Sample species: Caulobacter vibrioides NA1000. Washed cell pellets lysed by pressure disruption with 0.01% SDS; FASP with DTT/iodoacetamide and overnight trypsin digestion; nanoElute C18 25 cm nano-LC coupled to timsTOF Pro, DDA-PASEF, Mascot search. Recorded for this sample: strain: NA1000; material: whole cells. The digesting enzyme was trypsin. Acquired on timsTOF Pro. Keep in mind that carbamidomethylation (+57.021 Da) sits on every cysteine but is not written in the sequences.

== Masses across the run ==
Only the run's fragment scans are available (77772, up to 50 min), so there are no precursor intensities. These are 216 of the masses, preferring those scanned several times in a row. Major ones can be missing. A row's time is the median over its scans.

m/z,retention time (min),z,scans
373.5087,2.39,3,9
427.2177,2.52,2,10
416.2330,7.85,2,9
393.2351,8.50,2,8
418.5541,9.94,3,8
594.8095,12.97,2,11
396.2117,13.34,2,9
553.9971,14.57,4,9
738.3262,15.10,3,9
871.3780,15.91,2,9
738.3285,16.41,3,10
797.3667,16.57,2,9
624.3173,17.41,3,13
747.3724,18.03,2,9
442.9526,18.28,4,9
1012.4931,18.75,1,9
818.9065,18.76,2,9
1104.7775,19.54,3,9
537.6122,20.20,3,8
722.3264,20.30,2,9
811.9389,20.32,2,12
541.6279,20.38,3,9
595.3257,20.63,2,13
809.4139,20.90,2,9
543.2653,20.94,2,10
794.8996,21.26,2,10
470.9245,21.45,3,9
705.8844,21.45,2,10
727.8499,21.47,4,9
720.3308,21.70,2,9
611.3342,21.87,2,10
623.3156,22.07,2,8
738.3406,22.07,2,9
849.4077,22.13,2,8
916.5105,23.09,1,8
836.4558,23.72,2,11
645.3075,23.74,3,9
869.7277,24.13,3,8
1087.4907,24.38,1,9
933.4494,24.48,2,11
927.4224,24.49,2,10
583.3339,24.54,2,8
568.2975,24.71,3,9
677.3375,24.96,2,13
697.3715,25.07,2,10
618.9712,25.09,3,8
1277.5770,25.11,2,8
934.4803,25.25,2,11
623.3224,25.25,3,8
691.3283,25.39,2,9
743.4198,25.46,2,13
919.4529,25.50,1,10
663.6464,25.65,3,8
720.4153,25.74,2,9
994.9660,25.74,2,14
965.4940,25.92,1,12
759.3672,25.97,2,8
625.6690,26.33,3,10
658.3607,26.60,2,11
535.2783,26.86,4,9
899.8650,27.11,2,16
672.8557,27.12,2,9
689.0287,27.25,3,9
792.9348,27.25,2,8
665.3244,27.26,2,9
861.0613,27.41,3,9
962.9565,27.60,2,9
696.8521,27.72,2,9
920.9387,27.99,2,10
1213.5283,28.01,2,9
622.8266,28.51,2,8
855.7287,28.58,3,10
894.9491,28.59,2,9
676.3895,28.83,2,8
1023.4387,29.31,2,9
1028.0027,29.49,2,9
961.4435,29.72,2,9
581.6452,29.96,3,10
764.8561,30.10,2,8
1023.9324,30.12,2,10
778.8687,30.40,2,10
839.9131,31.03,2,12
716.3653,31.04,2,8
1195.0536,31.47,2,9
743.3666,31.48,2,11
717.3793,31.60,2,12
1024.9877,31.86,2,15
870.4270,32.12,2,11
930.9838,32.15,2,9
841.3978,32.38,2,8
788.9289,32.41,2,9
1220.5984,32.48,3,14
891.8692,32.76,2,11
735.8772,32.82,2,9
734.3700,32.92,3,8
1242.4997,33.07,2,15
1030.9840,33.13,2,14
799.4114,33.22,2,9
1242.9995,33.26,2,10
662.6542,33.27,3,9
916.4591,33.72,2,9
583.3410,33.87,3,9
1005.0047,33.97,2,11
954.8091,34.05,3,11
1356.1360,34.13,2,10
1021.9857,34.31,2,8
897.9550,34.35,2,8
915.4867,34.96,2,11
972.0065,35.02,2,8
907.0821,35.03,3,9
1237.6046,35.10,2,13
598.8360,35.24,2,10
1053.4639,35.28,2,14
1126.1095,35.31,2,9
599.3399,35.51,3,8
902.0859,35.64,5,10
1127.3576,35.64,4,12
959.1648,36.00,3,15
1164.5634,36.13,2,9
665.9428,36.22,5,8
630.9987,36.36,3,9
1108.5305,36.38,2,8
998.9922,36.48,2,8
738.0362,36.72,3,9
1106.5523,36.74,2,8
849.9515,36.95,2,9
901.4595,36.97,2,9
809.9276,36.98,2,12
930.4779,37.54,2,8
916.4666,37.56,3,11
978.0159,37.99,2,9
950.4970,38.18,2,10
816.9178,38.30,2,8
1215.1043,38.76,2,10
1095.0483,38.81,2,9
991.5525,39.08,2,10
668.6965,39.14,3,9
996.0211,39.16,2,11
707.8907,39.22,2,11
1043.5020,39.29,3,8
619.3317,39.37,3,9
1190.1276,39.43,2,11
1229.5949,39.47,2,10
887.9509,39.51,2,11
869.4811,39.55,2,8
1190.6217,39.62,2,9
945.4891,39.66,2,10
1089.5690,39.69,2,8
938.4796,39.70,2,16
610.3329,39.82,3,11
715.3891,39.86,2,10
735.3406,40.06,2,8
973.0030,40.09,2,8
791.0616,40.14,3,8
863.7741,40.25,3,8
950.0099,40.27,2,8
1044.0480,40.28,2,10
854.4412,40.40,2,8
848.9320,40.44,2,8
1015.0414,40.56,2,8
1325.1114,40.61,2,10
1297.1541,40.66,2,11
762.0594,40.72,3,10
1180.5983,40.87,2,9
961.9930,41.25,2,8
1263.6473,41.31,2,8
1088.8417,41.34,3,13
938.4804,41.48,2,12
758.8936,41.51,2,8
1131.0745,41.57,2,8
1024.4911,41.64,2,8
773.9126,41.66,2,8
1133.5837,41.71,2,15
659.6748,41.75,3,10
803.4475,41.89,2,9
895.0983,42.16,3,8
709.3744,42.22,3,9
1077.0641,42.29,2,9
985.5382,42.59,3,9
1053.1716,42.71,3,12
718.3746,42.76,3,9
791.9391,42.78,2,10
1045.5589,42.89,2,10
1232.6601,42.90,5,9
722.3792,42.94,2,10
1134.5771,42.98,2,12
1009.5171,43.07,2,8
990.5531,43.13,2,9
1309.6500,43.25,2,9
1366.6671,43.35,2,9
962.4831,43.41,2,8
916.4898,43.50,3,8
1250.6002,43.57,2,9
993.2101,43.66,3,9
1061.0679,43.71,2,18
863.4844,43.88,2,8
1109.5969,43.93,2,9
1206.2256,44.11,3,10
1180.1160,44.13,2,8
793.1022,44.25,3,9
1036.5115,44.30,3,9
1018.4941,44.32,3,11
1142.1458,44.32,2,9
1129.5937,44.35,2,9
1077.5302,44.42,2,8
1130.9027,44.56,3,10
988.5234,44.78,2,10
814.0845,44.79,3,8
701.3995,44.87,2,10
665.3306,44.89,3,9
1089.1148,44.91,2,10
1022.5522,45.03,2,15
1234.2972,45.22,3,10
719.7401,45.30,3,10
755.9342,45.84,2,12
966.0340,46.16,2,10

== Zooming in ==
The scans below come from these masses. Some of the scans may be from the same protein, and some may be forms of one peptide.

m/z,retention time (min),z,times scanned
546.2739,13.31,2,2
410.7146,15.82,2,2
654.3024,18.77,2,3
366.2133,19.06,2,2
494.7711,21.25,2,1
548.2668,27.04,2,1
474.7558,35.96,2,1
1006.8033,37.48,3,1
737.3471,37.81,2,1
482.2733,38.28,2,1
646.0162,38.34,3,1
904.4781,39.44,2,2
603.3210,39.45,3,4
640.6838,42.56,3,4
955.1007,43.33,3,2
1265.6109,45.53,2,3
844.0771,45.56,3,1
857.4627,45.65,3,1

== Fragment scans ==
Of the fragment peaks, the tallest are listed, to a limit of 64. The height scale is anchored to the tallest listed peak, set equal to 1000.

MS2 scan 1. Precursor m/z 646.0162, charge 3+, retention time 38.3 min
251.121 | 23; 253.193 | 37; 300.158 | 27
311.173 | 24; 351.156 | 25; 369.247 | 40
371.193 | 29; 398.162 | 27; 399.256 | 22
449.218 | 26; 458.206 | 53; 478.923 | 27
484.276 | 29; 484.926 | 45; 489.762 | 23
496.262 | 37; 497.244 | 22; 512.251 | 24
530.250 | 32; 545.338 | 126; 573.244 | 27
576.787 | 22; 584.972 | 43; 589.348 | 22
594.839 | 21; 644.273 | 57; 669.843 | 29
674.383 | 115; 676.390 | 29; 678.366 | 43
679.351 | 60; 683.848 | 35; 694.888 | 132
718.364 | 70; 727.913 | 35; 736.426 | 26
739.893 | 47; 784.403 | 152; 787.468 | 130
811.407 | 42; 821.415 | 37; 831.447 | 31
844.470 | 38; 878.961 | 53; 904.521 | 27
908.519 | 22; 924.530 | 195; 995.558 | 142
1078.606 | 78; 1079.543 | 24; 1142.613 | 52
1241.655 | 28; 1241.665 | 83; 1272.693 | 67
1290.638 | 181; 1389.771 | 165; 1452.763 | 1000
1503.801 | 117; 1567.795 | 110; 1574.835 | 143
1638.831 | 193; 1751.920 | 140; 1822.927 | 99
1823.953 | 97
What each peak is: 545.338 = y5, 674.383 = y6, 787.468 = y7, 924.530 = y8, 995.558 = y9, 1142.613 = y10, 1241.665 = y11, 678.366 = y12^2, 1452.763 = y13, 1567.795 = y14, 784.403 = y14^2, 1638.831 = y15, 1751.920 = y16, 1822.927 = y17, 369.247 = b4, 484.276 = b5, 1078.606 = y10-64, 669.843 = y12-17^2, 718.364 = y13-17^2, 1503.801 = y14-64, 1574.835 = y15-64, 811.407 = y15-17^2, 300.158 = LAD internal, 311.173 = PNV internal, 371.193 = ALAD internal, 458.206 = PNVM[+15.9949] internal
Matches:
1) IALADPNVM[+15.9949]AHLEGLTVR (confidence 0.99)
From: Leucine--tRNA ligase (leuS, B8GW27)

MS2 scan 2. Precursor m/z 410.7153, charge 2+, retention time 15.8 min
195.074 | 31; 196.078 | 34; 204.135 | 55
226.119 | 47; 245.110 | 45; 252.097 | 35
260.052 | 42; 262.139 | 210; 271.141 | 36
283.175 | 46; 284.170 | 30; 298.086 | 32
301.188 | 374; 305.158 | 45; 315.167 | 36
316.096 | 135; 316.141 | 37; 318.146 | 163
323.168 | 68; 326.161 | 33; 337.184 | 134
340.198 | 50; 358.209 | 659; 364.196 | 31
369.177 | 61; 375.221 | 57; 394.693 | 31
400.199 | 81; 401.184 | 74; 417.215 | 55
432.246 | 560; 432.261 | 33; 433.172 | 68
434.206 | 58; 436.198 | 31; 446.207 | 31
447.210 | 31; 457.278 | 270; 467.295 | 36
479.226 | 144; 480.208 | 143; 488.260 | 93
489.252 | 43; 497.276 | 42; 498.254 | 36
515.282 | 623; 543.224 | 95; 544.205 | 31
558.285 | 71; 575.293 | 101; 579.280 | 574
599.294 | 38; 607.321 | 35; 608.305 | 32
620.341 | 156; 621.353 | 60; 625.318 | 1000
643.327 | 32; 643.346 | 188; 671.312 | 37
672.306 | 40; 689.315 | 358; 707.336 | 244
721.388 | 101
What each peak is: 204.135 = y2, 301.188 = y3, 358.209 = y4, 457.278 = y5, 620.341 = y6, 283.175 = y3-18, 340.198 = y4-18
Matches:
1) EAYVGPGK (confidence 0.85)
2) other (confidence 0.15)
From: Leucine--tRNA ligase (leuS, B8GW27)

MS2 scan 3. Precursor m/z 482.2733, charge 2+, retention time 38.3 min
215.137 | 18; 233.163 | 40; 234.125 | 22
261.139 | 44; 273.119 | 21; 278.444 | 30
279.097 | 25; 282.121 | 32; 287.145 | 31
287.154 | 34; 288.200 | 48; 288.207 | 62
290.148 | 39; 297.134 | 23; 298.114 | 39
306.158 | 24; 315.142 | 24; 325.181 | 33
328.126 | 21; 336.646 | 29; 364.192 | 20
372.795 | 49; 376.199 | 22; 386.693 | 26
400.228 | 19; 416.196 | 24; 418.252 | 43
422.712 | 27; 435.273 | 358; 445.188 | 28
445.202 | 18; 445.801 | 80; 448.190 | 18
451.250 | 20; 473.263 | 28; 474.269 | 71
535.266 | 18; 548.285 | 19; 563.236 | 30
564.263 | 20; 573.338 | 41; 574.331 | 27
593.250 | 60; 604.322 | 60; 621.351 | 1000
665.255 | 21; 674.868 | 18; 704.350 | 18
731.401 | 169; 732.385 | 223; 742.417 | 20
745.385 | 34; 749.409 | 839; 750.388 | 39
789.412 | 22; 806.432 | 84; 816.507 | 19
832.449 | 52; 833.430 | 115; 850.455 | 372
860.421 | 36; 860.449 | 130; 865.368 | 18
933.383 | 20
What each peak is: 288.200 = y2, 435.273 = y3, 621.351 = y4, 749.409 = y5, 850.455 = y6, 215.137 = b2, 418.252 = y3-17, 604.322 = y4-17, 732.385 = y5-17, 832.449 = y6-18, 833.430 = y6-17, 325.181 = b3-18, 473.263 = precursor-18^2, 315.142 = QW internal
Matches:
1) LTQWFLR (confidence 0.99)
From: Leucine--tRNA ligase (leuS, B8GW27)

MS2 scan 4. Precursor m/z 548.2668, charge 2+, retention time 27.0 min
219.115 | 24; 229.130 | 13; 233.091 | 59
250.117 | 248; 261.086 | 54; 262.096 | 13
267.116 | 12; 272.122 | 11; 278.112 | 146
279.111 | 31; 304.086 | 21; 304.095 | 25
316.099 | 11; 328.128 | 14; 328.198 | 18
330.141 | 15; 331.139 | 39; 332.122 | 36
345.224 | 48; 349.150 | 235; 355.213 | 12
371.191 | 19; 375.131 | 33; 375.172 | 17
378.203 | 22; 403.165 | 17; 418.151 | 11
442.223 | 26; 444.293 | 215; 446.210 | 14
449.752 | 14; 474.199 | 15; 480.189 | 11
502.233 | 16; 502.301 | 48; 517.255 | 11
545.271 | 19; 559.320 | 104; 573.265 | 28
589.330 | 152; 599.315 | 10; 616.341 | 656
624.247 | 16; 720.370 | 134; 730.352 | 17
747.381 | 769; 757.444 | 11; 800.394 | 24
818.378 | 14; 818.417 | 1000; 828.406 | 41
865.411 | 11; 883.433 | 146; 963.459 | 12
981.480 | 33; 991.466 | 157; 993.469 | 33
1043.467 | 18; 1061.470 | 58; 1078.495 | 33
What each peak is: 345.224 = y3, 444.293 = y4, 559.320 = y5, 616.341 = y6, 747.381 = y7, 818.417 = y8, 981.480 = y9, 278.112 = b2, 349.150 = b3, 480.189 = b4, 229.130 = y2-17, 328.198 = y3-17, 599.315 = y6-17, 730.352 = y7-17, 261.086 = b2-17, 331.139 = b3-18, 332.122 = b3-17, 250.117 = a2, 272.122 = GDV internal, 304.095 = MGD internal, 371.191 = GDVV internal, 375.131 = AMGD internal, 403.165 = MGDV internal
Matches:
1) NYAMGDVVAR (confidence 0.99)
From: Leucine--tRNA ligase (leuS, B8GW27)

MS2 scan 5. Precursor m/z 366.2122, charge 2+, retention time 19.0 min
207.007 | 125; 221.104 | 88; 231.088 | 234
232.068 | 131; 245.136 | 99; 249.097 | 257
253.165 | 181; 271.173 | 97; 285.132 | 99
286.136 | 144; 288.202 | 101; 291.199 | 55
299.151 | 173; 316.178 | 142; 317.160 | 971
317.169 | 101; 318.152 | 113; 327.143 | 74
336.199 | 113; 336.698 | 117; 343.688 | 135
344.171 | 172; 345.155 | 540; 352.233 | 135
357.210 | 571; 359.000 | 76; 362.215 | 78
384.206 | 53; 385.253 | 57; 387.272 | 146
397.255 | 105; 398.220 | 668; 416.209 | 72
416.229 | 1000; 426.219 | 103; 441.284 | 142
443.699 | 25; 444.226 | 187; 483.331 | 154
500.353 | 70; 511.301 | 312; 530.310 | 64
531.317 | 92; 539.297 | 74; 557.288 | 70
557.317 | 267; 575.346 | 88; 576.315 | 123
What each peak is: -
Matches: not identified

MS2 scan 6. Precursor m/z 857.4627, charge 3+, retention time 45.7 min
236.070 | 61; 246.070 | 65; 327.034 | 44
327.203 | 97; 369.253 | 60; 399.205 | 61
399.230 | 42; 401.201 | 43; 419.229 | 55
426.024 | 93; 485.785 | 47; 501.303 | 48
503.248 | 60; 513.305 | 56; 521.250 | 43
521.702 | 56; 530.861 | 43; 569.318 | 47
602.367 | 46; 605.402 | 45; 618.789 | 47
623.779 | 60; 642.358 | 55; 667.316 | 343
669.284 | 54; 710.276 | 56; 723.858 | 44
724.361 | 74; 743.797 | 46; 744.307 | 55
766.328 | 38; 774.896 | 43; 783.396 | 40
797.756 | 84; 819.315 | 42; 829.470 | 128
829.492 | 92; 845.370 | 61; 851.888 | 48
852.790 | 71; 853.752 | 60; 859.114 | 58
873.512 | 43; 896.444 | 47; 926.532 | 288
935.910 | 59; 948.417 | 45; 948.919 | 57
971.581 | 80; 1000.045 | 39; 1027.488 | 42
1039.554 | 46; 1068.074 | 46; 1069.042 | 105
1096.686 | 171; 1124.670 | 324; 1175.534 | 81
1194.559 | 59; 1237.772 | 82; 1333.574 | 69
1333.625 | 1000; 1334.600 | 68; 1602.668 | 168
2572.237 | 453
What each peak is: 618.789 = y12^2, 1333.625 = y13, 667.316 = y13^2, 723.858 = y14^2, 926.532 = b8, 513.305 = b9^2, 1124.670 = b10, 503.248 = b4-17, 605.402 = PVLPVV internal, 724.361 = y14^2 M+1
Matches:
1) KYDLPVLPVVLPN[+0.9840]GEDPATFTVGK (confidence 0.35)
2) other (confidence 0.65)
From: Leucine--tRNA ligase (leuS, B8GW27), if the peptide is right

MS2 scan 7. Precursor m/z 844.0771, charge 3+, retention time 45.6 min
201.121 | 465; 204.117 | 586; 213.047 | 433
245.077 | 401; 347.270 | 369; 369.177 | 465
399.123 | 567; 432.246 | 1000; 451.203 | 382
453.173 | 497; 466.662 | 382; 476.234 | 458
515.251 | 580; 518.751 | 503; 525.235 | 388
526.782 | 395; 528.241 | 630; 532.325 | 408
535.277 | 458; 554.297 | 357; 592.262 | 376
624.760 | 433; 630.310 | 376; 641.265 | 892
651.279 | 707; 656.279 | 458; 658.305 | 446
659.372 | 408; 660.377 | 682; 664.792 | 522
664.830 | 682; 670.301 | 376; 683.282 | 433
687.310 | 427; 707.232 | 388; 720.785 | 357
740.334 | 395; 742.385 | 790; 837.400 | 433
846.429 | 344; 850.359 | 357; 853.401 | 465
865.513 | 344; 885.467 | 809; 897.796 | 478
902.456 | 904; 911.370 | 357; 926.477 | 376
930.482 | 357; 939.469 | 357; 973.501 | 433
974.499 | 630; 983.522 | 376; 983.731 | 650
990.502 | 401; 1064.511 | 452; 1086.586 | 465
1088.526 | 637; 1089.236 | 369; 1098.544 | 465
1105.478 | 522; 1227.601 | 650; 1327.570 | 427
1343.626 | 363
What each peak is: 432.246 = y4, 659.372 = y6, 902.456 = y8, 973.501 = y9, 1086.586 = y10, 687.310 = b6, 535.277 = y10-17^2, 369.177 = b4-18, 1327.570 = b12-18
Matches:
1) EASVNWDPVDMTVLANEQVIDGK (confidence 0.90)
From: Leucine--tRNA ligase (leuS, B8GW27)

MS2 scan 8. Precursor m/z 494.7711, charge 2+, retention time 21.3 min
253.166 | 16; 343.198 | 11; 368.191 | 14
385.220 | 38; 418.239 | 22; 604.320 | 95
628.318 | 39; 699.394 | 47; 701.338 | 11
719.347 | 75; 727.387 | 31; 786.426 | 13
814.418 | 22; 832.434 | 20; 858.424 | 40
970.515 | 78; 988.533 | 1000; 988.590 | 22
What each peak is: 418.239 = y4, 604.320 = y5, 719.347 = y6, 385.220 = b3, 628.318 = b5, 727.387 = b6, 814.418 = b7, 701.338 = y6-18, 858.424 = y7-17, 253.166 = b2-17, 368.191 = b3-17, 699.394 = a6, 786.426 = a7, 988.533 = precursor
Matches:
1) LRDWGVSR (confidence 0.99)
From: Leucine--tRNA ligase (leuS, B8GW27)

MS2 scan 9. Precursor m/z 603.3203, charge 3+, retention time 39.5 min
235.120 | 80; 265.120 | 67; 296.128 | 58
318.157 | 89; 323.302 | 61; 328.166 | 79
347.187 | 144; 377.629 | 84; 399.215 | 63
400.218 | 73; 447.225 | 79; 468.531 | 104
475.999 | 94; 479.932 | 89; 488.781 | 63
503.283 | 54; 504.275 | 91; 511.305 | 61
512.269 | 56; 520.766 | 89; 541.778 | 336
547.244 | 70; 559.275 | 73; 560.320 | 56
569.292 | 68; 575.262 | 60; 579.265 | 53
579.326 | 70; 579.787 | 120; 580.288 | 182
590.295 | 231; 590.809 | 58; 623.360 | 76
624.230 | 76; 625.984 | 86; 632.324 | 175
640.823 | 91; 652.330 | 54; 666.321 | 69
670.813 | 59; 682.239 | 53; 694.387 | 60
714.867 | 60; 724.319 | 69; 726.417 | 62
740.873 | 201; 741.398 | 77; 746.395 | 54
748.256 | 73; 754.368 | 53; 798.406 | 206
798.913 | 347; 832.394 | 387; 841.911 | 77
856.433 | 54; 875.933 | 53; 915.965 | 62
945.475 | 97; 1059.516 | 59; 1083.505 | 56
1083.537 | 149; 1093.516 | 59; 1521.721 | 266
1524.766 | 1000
What each peak is: 632.324 = y5, 832.394 = y7, 945.475 = y8, 541.778 = y9^2, 590.295 = y10^2, 640.823 = y11^2, 1524.766 = y13, 798.406 = y14^2, 726.417 = b7, 488.781 = b9^2, 754.368 = y13-17^2, 580.288 = PFTPH internal, 798.913 = y14^2 M+1
Matches:
1) LVAPFTPHLAEEAWAR (confidence 0.99)
From: Leucine--tRNA ligase (leuS, B8GW27)

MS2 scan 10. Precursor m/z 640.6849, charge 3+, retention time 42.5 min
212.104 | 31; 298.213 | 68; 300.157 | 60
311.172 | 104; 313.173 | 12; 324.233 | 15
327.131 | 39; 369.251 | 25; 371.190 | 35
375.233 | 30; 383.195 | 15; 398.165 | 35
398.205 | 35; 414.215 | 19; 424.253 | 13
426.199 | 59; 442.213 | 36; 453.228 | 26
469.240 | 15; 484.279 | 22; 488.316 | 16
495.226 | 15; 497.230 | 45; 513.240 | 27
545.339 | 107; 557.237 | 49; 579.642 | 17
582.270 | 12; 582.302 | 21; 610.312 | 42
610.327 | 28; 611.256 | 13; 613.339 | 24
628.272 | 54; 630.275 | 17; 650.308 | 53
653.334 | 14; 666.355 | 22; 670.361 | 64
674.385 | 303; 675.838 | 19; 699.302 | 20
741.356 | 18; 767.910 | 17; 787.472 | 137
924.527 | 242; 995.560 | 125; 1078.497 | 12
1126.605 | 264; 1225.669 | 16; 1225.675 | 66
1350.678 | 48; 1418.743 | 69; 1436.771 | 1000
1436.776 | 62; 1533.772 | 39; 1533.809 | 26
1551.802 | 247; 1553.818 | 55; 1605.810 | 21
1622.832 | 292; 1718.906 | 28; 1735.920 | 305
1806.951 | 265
Compared with scan 1, the neutral mass is about 15.99 Da lighter. Shared peaks include that scan's b4, b5, y5, y6, y7, y8 and y9. Moved by the same mass, divided by the ion's charge: that scan's y10 to 1126.605, y11 to 1225.675, y12^2 to 670.361, y13 to 1436.771, y14 to 1551.802.
What each peak is: 375.233 = y3, 488.316 = y4, 545.339 = y5, 674.385 = y6, 787.472 = y7, 924.527 = y8, 995.560 = y9, 1126.605 = y10, 1225.675 = y11, 613.339 = y11^2, 670.361 = y12^2, 1436.771 = y13, 1551.802 = y14, 1622.832 = y15, 1735.920 = y16, 1806.951 = y17, 298.213 = b3, 369.251 = b4, 484.279 = b5, 1418.743 = y13-18, 1533.772 = y14-18, 1605.810 = y15-17, 1718.906 = y16-17, 212.104 = PN internal, 300.157 = LAD internal, 311.172 = PNV internal, 327.131 = DPN internal, 371.190 = ALAD internal, 398.165 = ADPN internal, 426.199 = DPNV internal, 442.213 = PNVM internal, 453.228 = MAHL internal, 650.308 = PNVMAH internal
Matches:
1) IALADPNVMAHLEGLTVR (confidence 0.99)
From: Leucine--tRNA ligase (leuS, B8GW27)

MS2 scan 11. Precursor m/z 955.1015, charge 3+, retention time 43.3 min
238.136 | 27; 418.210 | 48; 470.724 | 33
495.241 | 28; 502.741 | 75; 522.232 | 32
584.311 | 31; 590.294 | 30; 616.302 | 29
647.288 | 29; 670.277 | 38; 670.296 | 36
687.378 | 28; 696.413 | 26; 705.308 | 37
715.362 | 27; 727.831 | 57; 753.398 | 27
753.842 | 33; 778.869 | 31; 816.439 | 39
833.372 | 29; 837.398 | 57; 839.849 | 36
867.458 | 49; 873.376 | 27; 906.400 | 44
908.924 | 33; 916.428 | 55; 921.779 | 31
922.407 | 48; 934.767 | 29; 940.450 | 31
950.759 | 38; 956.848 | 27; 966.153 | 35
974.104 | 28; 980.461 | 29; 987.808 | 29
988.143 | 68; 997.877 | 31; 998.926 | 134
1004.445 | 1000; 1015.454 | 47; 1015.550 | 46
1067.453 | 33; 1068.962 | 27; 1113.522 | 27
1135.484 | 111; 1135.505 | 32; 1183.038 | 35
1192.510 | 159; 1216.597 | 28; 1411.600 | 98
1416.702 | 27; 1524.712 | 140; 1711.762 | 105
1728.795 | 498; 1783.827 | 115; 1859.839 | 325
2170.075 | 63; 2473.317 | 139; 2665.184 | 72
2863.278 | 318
What each peak is: 522.232 = y4, 1004.445 = y9, 1135.484 = y10, 1192.510 = y11, 670.296 = y12^2, 998.926 = y18^2, 1067.453 = y19^2, 867.458 = b8, 1524.712 = b14, 1728.795 = b16, 1859.839 = b17, 940.450 = y9-64, 753.842 = b14-18^2, 1711.762 = b16-17, 2863.278 = precursor, 418.210 = GFNV internal
Matches:
1) AQGFNVLHPMGWDAFGMPAENAAM[+15.9949]ER (confidence 0.90)
From: Leucine--tRNA ligase (leuS, B8GW27)

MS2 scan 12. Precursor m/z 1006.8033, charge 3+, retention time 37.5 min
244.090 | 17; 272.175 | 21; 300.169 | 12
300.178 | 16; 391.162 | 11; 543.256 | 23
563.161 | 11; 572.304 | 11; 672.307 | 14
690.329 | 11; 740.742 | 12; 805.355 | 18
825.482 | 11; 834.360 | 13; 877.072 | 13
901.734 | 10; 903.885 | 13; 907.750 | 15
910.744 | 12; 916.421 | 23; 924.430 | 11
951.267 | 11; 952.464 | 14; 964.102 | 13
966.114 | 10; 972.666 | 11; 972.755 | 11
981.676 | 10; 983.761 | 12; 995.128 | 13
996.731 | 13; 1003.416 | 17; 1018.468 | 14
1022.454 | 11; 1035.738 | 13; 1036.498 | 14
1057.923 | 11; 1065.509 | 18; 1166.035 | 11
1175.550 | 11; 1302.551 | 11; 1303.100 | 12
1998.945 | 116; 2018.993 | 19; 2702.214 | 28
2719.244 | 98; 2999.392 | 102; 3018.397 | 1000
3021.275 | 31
What each peak is: 1998.945 = y19, 1303.100 = y24^2, 2719.244 = y25, 300.169 = b2, 543.256 = b4, 690.329 = b5, 805.355 = b6, 2702.214 = y25-17, 672.307 = b5-18, 1003.416 = b8-17, 272.175 = a2, 3018.397 = precursor
Matches:
1) LWNEFDSQPAGDFAHDDSDEAALALRK (confidence 0.60)
2) other (confidence 0.40)
From: Leucine--tRNA ligase (leuS, B8GW27), if the peptide is right

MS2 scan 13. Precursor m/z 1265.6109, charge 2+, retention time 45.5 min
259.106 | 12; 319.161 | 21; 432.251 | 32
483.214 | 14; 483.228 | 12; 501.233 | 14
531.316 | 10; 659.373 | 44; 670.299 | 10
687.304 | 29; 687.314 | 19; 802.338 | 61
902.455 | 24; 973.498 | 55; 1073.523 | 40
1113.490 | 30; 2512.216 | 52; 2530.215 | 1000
Same neutral mass as scan 7, at another charge and at about the same time. Shared peaks include scan 7's b6, y4, y6, y8 and y9.
What each peak is: 319.161 = y3, 432.251 = y4, 531.316 = y5, 659.373 = y6, 902.455 = y8, 973.498 = y9, 501.233 = b5, 687.314 = b6, 802.338 = b7, 1113.490 = b10, 483.214 = b5-18, 2530.215 = precursor
Matches:
1) EASVNWDPVDMTVLANEQVIDGK (confidence 0.90)
From: Leucine--tRNA ligase (leuS, B8GW27)

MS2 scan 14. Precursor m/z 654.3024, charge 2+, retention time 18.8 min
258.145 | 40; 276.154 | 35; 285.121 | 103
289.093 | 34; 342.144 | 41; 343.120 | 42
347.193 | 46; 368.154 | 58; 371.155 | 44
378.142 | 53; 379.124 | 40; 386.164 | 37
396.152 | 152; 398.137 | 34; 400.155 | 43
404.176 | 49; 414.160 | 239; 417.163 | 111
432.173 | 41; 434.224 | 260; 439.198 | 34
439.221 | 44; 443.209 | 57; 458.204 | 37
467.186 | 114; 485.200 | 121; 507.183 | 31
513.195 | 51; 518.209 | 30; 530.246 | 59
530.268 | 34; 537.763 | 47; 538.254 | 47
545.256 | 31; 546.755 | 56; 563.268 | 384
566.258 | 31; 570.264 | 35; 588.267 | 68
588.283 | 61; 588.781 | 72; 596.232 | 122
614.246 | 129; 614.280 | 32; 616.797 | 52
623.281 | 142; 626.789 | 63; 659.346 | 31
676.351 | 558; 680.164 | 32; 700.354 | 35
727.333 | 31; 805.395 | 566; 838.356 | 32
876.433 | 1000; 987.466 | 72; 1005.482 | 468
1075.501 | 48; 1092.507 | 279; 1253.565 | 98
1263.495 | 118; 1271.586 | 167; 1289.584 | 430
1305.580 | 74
What each peak is: 276.154 = y2, 347.193 = y3, 434.224 = y4, 563.268 = y5, 676.351 = y6, 805.395 = y7, 876.433 = y8, 1005.482 = y9, 1092.507 = y10, 546.755 = y10^2, 432.173 = b5, 258.145 = y2-18, 545.256 = y5-18, 987.466 = y9-18, 285.121 = b4-18, 414.160 = b5-18, 485.200 = b6-18, 614.246 = b7-18, 727.333 = b8-18, 404.176 = a5, 417.163 = SEAE internal
Matches:
1) GGTSEAEIESAEK (confidence 0.99)
From: Leucine--tRNA ligase (leuS, B8GW27)

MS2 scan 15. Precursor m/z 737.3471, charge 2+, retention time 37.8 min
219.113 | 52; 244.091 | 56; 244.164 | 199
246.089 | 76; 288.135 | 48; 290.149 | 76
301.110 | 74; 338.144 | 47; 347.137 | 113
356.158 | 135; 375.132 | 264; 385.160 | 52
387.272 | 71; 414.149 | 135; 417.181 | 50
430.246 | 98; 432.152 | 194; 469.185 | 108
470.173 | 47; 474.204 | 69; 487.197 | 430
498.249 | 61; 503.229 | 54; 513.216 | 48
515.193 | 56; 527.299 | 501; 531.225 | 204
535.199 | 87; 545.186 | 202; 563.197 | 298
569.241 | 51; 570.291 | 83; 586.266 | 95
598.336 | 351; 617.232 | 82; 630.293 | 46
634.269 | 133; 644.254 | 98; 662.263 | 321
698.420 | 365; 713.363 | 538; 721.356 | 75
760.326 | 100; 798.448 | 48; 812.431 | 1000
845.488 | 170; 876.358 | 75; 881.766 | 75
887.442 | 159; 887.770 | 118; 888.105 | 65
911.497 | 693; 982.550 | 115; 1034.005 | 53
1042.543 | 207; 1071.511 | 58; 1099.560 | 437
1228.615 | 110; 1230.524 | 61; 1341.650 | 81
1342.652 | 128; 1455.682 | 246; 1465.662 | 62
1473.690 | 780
What each peak is: 244.164 = y2, 430.246 = y3, 527.299 = y4, 598.336 = y5, 713.363 = y6, 812.431 = y7, 911.497 = y8, 1042.543 = y9, 1099.560 = y10, 1228.615 = y11, 1342.652 = y13, 246.089 = b3, 375.132 = b4, 432.152 = b5, 563.197 = b6, 662.263 = b7, 876.358 = b9, 1230.524 = b12, 414.149 = b5-18, 545.186 = b6-18, 644.254 = b7-18, 347.137 = a4, 535.199 = a6, 634.269 = a7, 1473.690 = precursor, 244.091 = GGE internal, 417.181 = EGMV internal
Matches:
1) MGGEGMVVDAPWPK (confidence 0.99)
From: Leucine--tRNA ligase (leuS, B8GW27)
Probably mixed in: AFAEGQLAPHSADWDENKHFPVDVLR (4+), giving 219.113 = b2, 290.149 = b3, 387.272 = y3, 698.420 = y6, 845.488 = y7, 982.550 = y8

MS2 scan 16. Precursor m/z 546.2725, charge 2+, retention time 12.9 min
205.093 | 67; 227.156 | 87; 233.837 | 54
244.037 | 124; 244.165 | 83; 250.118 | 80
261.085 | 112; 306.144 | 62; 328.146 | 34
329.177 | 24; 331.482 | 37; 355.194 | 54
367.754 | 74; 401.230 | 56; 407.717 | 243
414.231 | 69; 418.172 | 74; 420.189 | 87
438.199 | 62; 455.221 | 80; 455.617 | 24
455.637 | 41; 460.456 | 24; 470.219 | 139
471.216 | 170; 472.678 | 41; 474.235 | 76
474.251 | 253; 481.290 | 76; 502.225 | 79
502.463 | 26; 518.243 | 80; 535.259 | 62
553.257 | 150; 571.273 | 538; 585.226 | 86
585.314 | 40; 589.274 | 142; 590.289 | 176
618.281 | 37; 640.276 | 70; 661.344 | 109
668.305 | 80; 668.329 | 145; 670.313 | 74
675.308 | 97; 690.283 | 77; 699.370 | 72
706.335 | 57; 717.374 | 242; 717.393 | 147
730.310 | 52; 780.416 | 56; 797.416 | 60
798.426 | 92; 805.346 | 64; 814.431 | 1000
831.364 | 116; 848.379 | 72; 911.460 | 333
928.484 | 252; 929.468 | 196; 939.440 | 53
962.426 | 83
What each peak is: 244.165 = y2, 474.251 = y4, 589.274 = y5, 717.374 = y6, 814.431 = y7, 407.717 = y7^2, 928.484 = y8, 618.281 = b5, 848.379 = b7, 355.194 = y3-18, 571.273 = y5-18, 699.370 = y6-18, 797.416 = y7-17, 911.460 = y8-17, 261.085 = b2-17, 831.364 = b7-17, 250.118 = a2, 590.289 = a5, 328.146 = TEP internal, 455.221 = NPKD internal
Matches:
1) YNPKDTEPK (confidence 0.99)
From: Leucine--tRNA ligase (leuS, B8GW27)

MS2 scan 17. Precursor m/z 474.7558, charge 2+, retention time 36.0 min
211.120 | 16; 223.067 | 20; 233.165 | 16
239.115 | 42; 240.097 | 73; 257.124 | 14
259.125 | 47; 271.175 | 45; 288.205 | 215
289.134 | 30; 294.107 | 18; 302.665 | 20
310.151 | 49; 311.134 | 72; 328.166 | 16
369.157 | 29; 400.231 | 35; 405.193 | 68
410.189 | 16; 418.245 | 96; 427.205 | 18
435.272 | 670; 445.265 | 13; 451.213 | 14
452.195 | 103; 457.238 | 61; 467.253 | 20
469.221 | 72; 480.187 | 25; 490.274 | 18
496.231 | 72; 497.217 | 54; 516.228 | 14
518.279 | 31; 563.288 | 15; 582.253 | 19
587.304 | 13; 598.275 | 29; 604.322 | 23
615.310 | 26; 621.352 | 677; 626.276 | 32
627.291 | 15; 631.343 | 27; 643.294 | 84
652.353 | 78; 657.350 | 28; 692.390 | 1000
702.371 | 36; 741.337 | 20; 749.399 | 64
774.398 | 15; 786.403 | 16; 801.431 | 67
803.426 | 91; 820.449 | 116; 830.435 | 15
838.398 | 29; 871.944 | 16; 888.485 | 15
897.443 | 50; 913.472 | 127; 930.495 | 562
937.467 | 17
What each peak is: 288.205 = y2, 435.272 = y3, 621.352 = y4, 692.390 = y5, 820.449 = y6, 257.124 = b2, 328.166 = b3, 774.398 = b6, 271.175 = y2-17, 418.245 = y3-17, 604.322 = y4-17, 302.665 = y4-17^2, 803.426 = y6-17, 239.115 = b2-18, 240.097 = b2-17, 310.151 = b3-18, 311.134 = b3-17, 496.231 = b4-18, 497.217 = b4-17, 643.294 = b5-18, 405.193 = AWF internal, 518.279 = AWFL internal
Matches:
1) QQAWFLR (confidence 0.99)
From: Leucine--tRNA ligase (leuS, B8GW27)

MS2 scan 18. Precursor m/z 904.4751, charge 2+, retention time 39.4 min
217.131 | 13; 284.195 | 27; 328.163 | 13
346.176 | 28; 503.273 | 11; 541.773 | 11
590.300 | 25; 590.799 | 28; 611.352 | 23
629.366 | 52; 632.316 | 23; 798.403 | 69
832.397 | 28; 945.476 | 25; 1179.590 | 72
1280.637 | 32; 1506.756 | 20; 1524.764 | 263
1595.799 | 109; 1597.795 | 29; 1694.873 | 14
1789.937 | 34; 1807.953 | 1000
Same neutral mass as scan 9, at another charge and at about the same time. The peaks in common include that scan's y5, y7, y8, y9^2, y10^2, y13 and y14^2.
What each peak is: 503.273 = y4, 632.316 = y5, 832.397 = y7, 945.476 = y8, 541.773 = y9^2, 1179.590 = y10, 590.300 = y10^2, 1280.637 = y11, 1524.764 = y13, 1595.799 = y14, 798.403 = y14^2, 1694.873 = y15, 284.195 = b3, 629.366 = b6, 1506.756 = y13-18, 611.352 = b6-18, 1807.953 = precursor, 346.176 = PFT internal, 590.799 = y10^2 M+1
Matches:
1) LVAPFTPHLAEEAWAR (confidence 0.99)
From: Leucine--tRNA ligase (leuS, B8GW27)

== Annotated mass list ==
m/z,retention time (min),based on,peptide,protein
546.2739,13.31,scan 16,YNPKDTEPK,leuS
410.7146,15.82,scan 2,EAYVGPGK,leuS
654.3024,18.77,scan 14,GGTSEAEIESAEK,leuS
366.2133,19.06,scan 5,unknown,-
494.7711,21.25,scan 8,LRDWGVSR,leuS
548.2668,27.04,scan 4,NYAMGDVVAR,leuS
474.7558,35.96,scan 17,QQAWFLR,leuS
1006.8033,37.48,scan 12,LWNEFDSQPAGDFAHDDSDEAALALRK (uncertain),"leuS, if the peptide is right"
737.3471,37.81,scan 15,MGGEGMVVDAPWPK,leuS
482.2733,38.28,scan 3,LTQWFLR,leuS
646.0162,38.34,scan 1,IALADPNVM[+15.9949]AHLEGLTVR,leuS
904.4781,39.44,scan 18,LVAPFTPHLAEEAWAR,leuS
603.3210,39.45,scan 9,LVAPFTPHLAEEAWAR,leuS
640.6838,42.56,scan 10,IALADPNVMAHLEGLTVR,leuS
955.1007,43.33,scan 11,AQGFNVLHPMGWDAFGMPAENAAM[+15.9949]ER,leuS
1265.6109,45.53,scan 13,EASVNWDPVDMTVLANEQVIDGK,leuS
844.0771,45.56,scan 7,EASVNWDPVDMTVLANEQVIDGK,leuS
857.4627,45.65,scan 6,KYDLPVLPVVLPN[+0.9840]GEDPATFTVGK (only a guess),"leuS, if the peptide is right"

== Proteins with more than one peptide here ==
- Scans 1, 2, 3, 4, 7, 8, 9, 10, 11, 13, 14, 15, 16, 17 and 18: 12 peptides of Leucine--tRNA ligase (leuS, B8GW27). These scans cover residues 4-12, 55-64, 68-93, 136-142, 153-175, 188-194, 293-305, 381-388, 425-432, 761-790 and 829-846 of its 861 residues. Scans 6 and 12 may belong here too.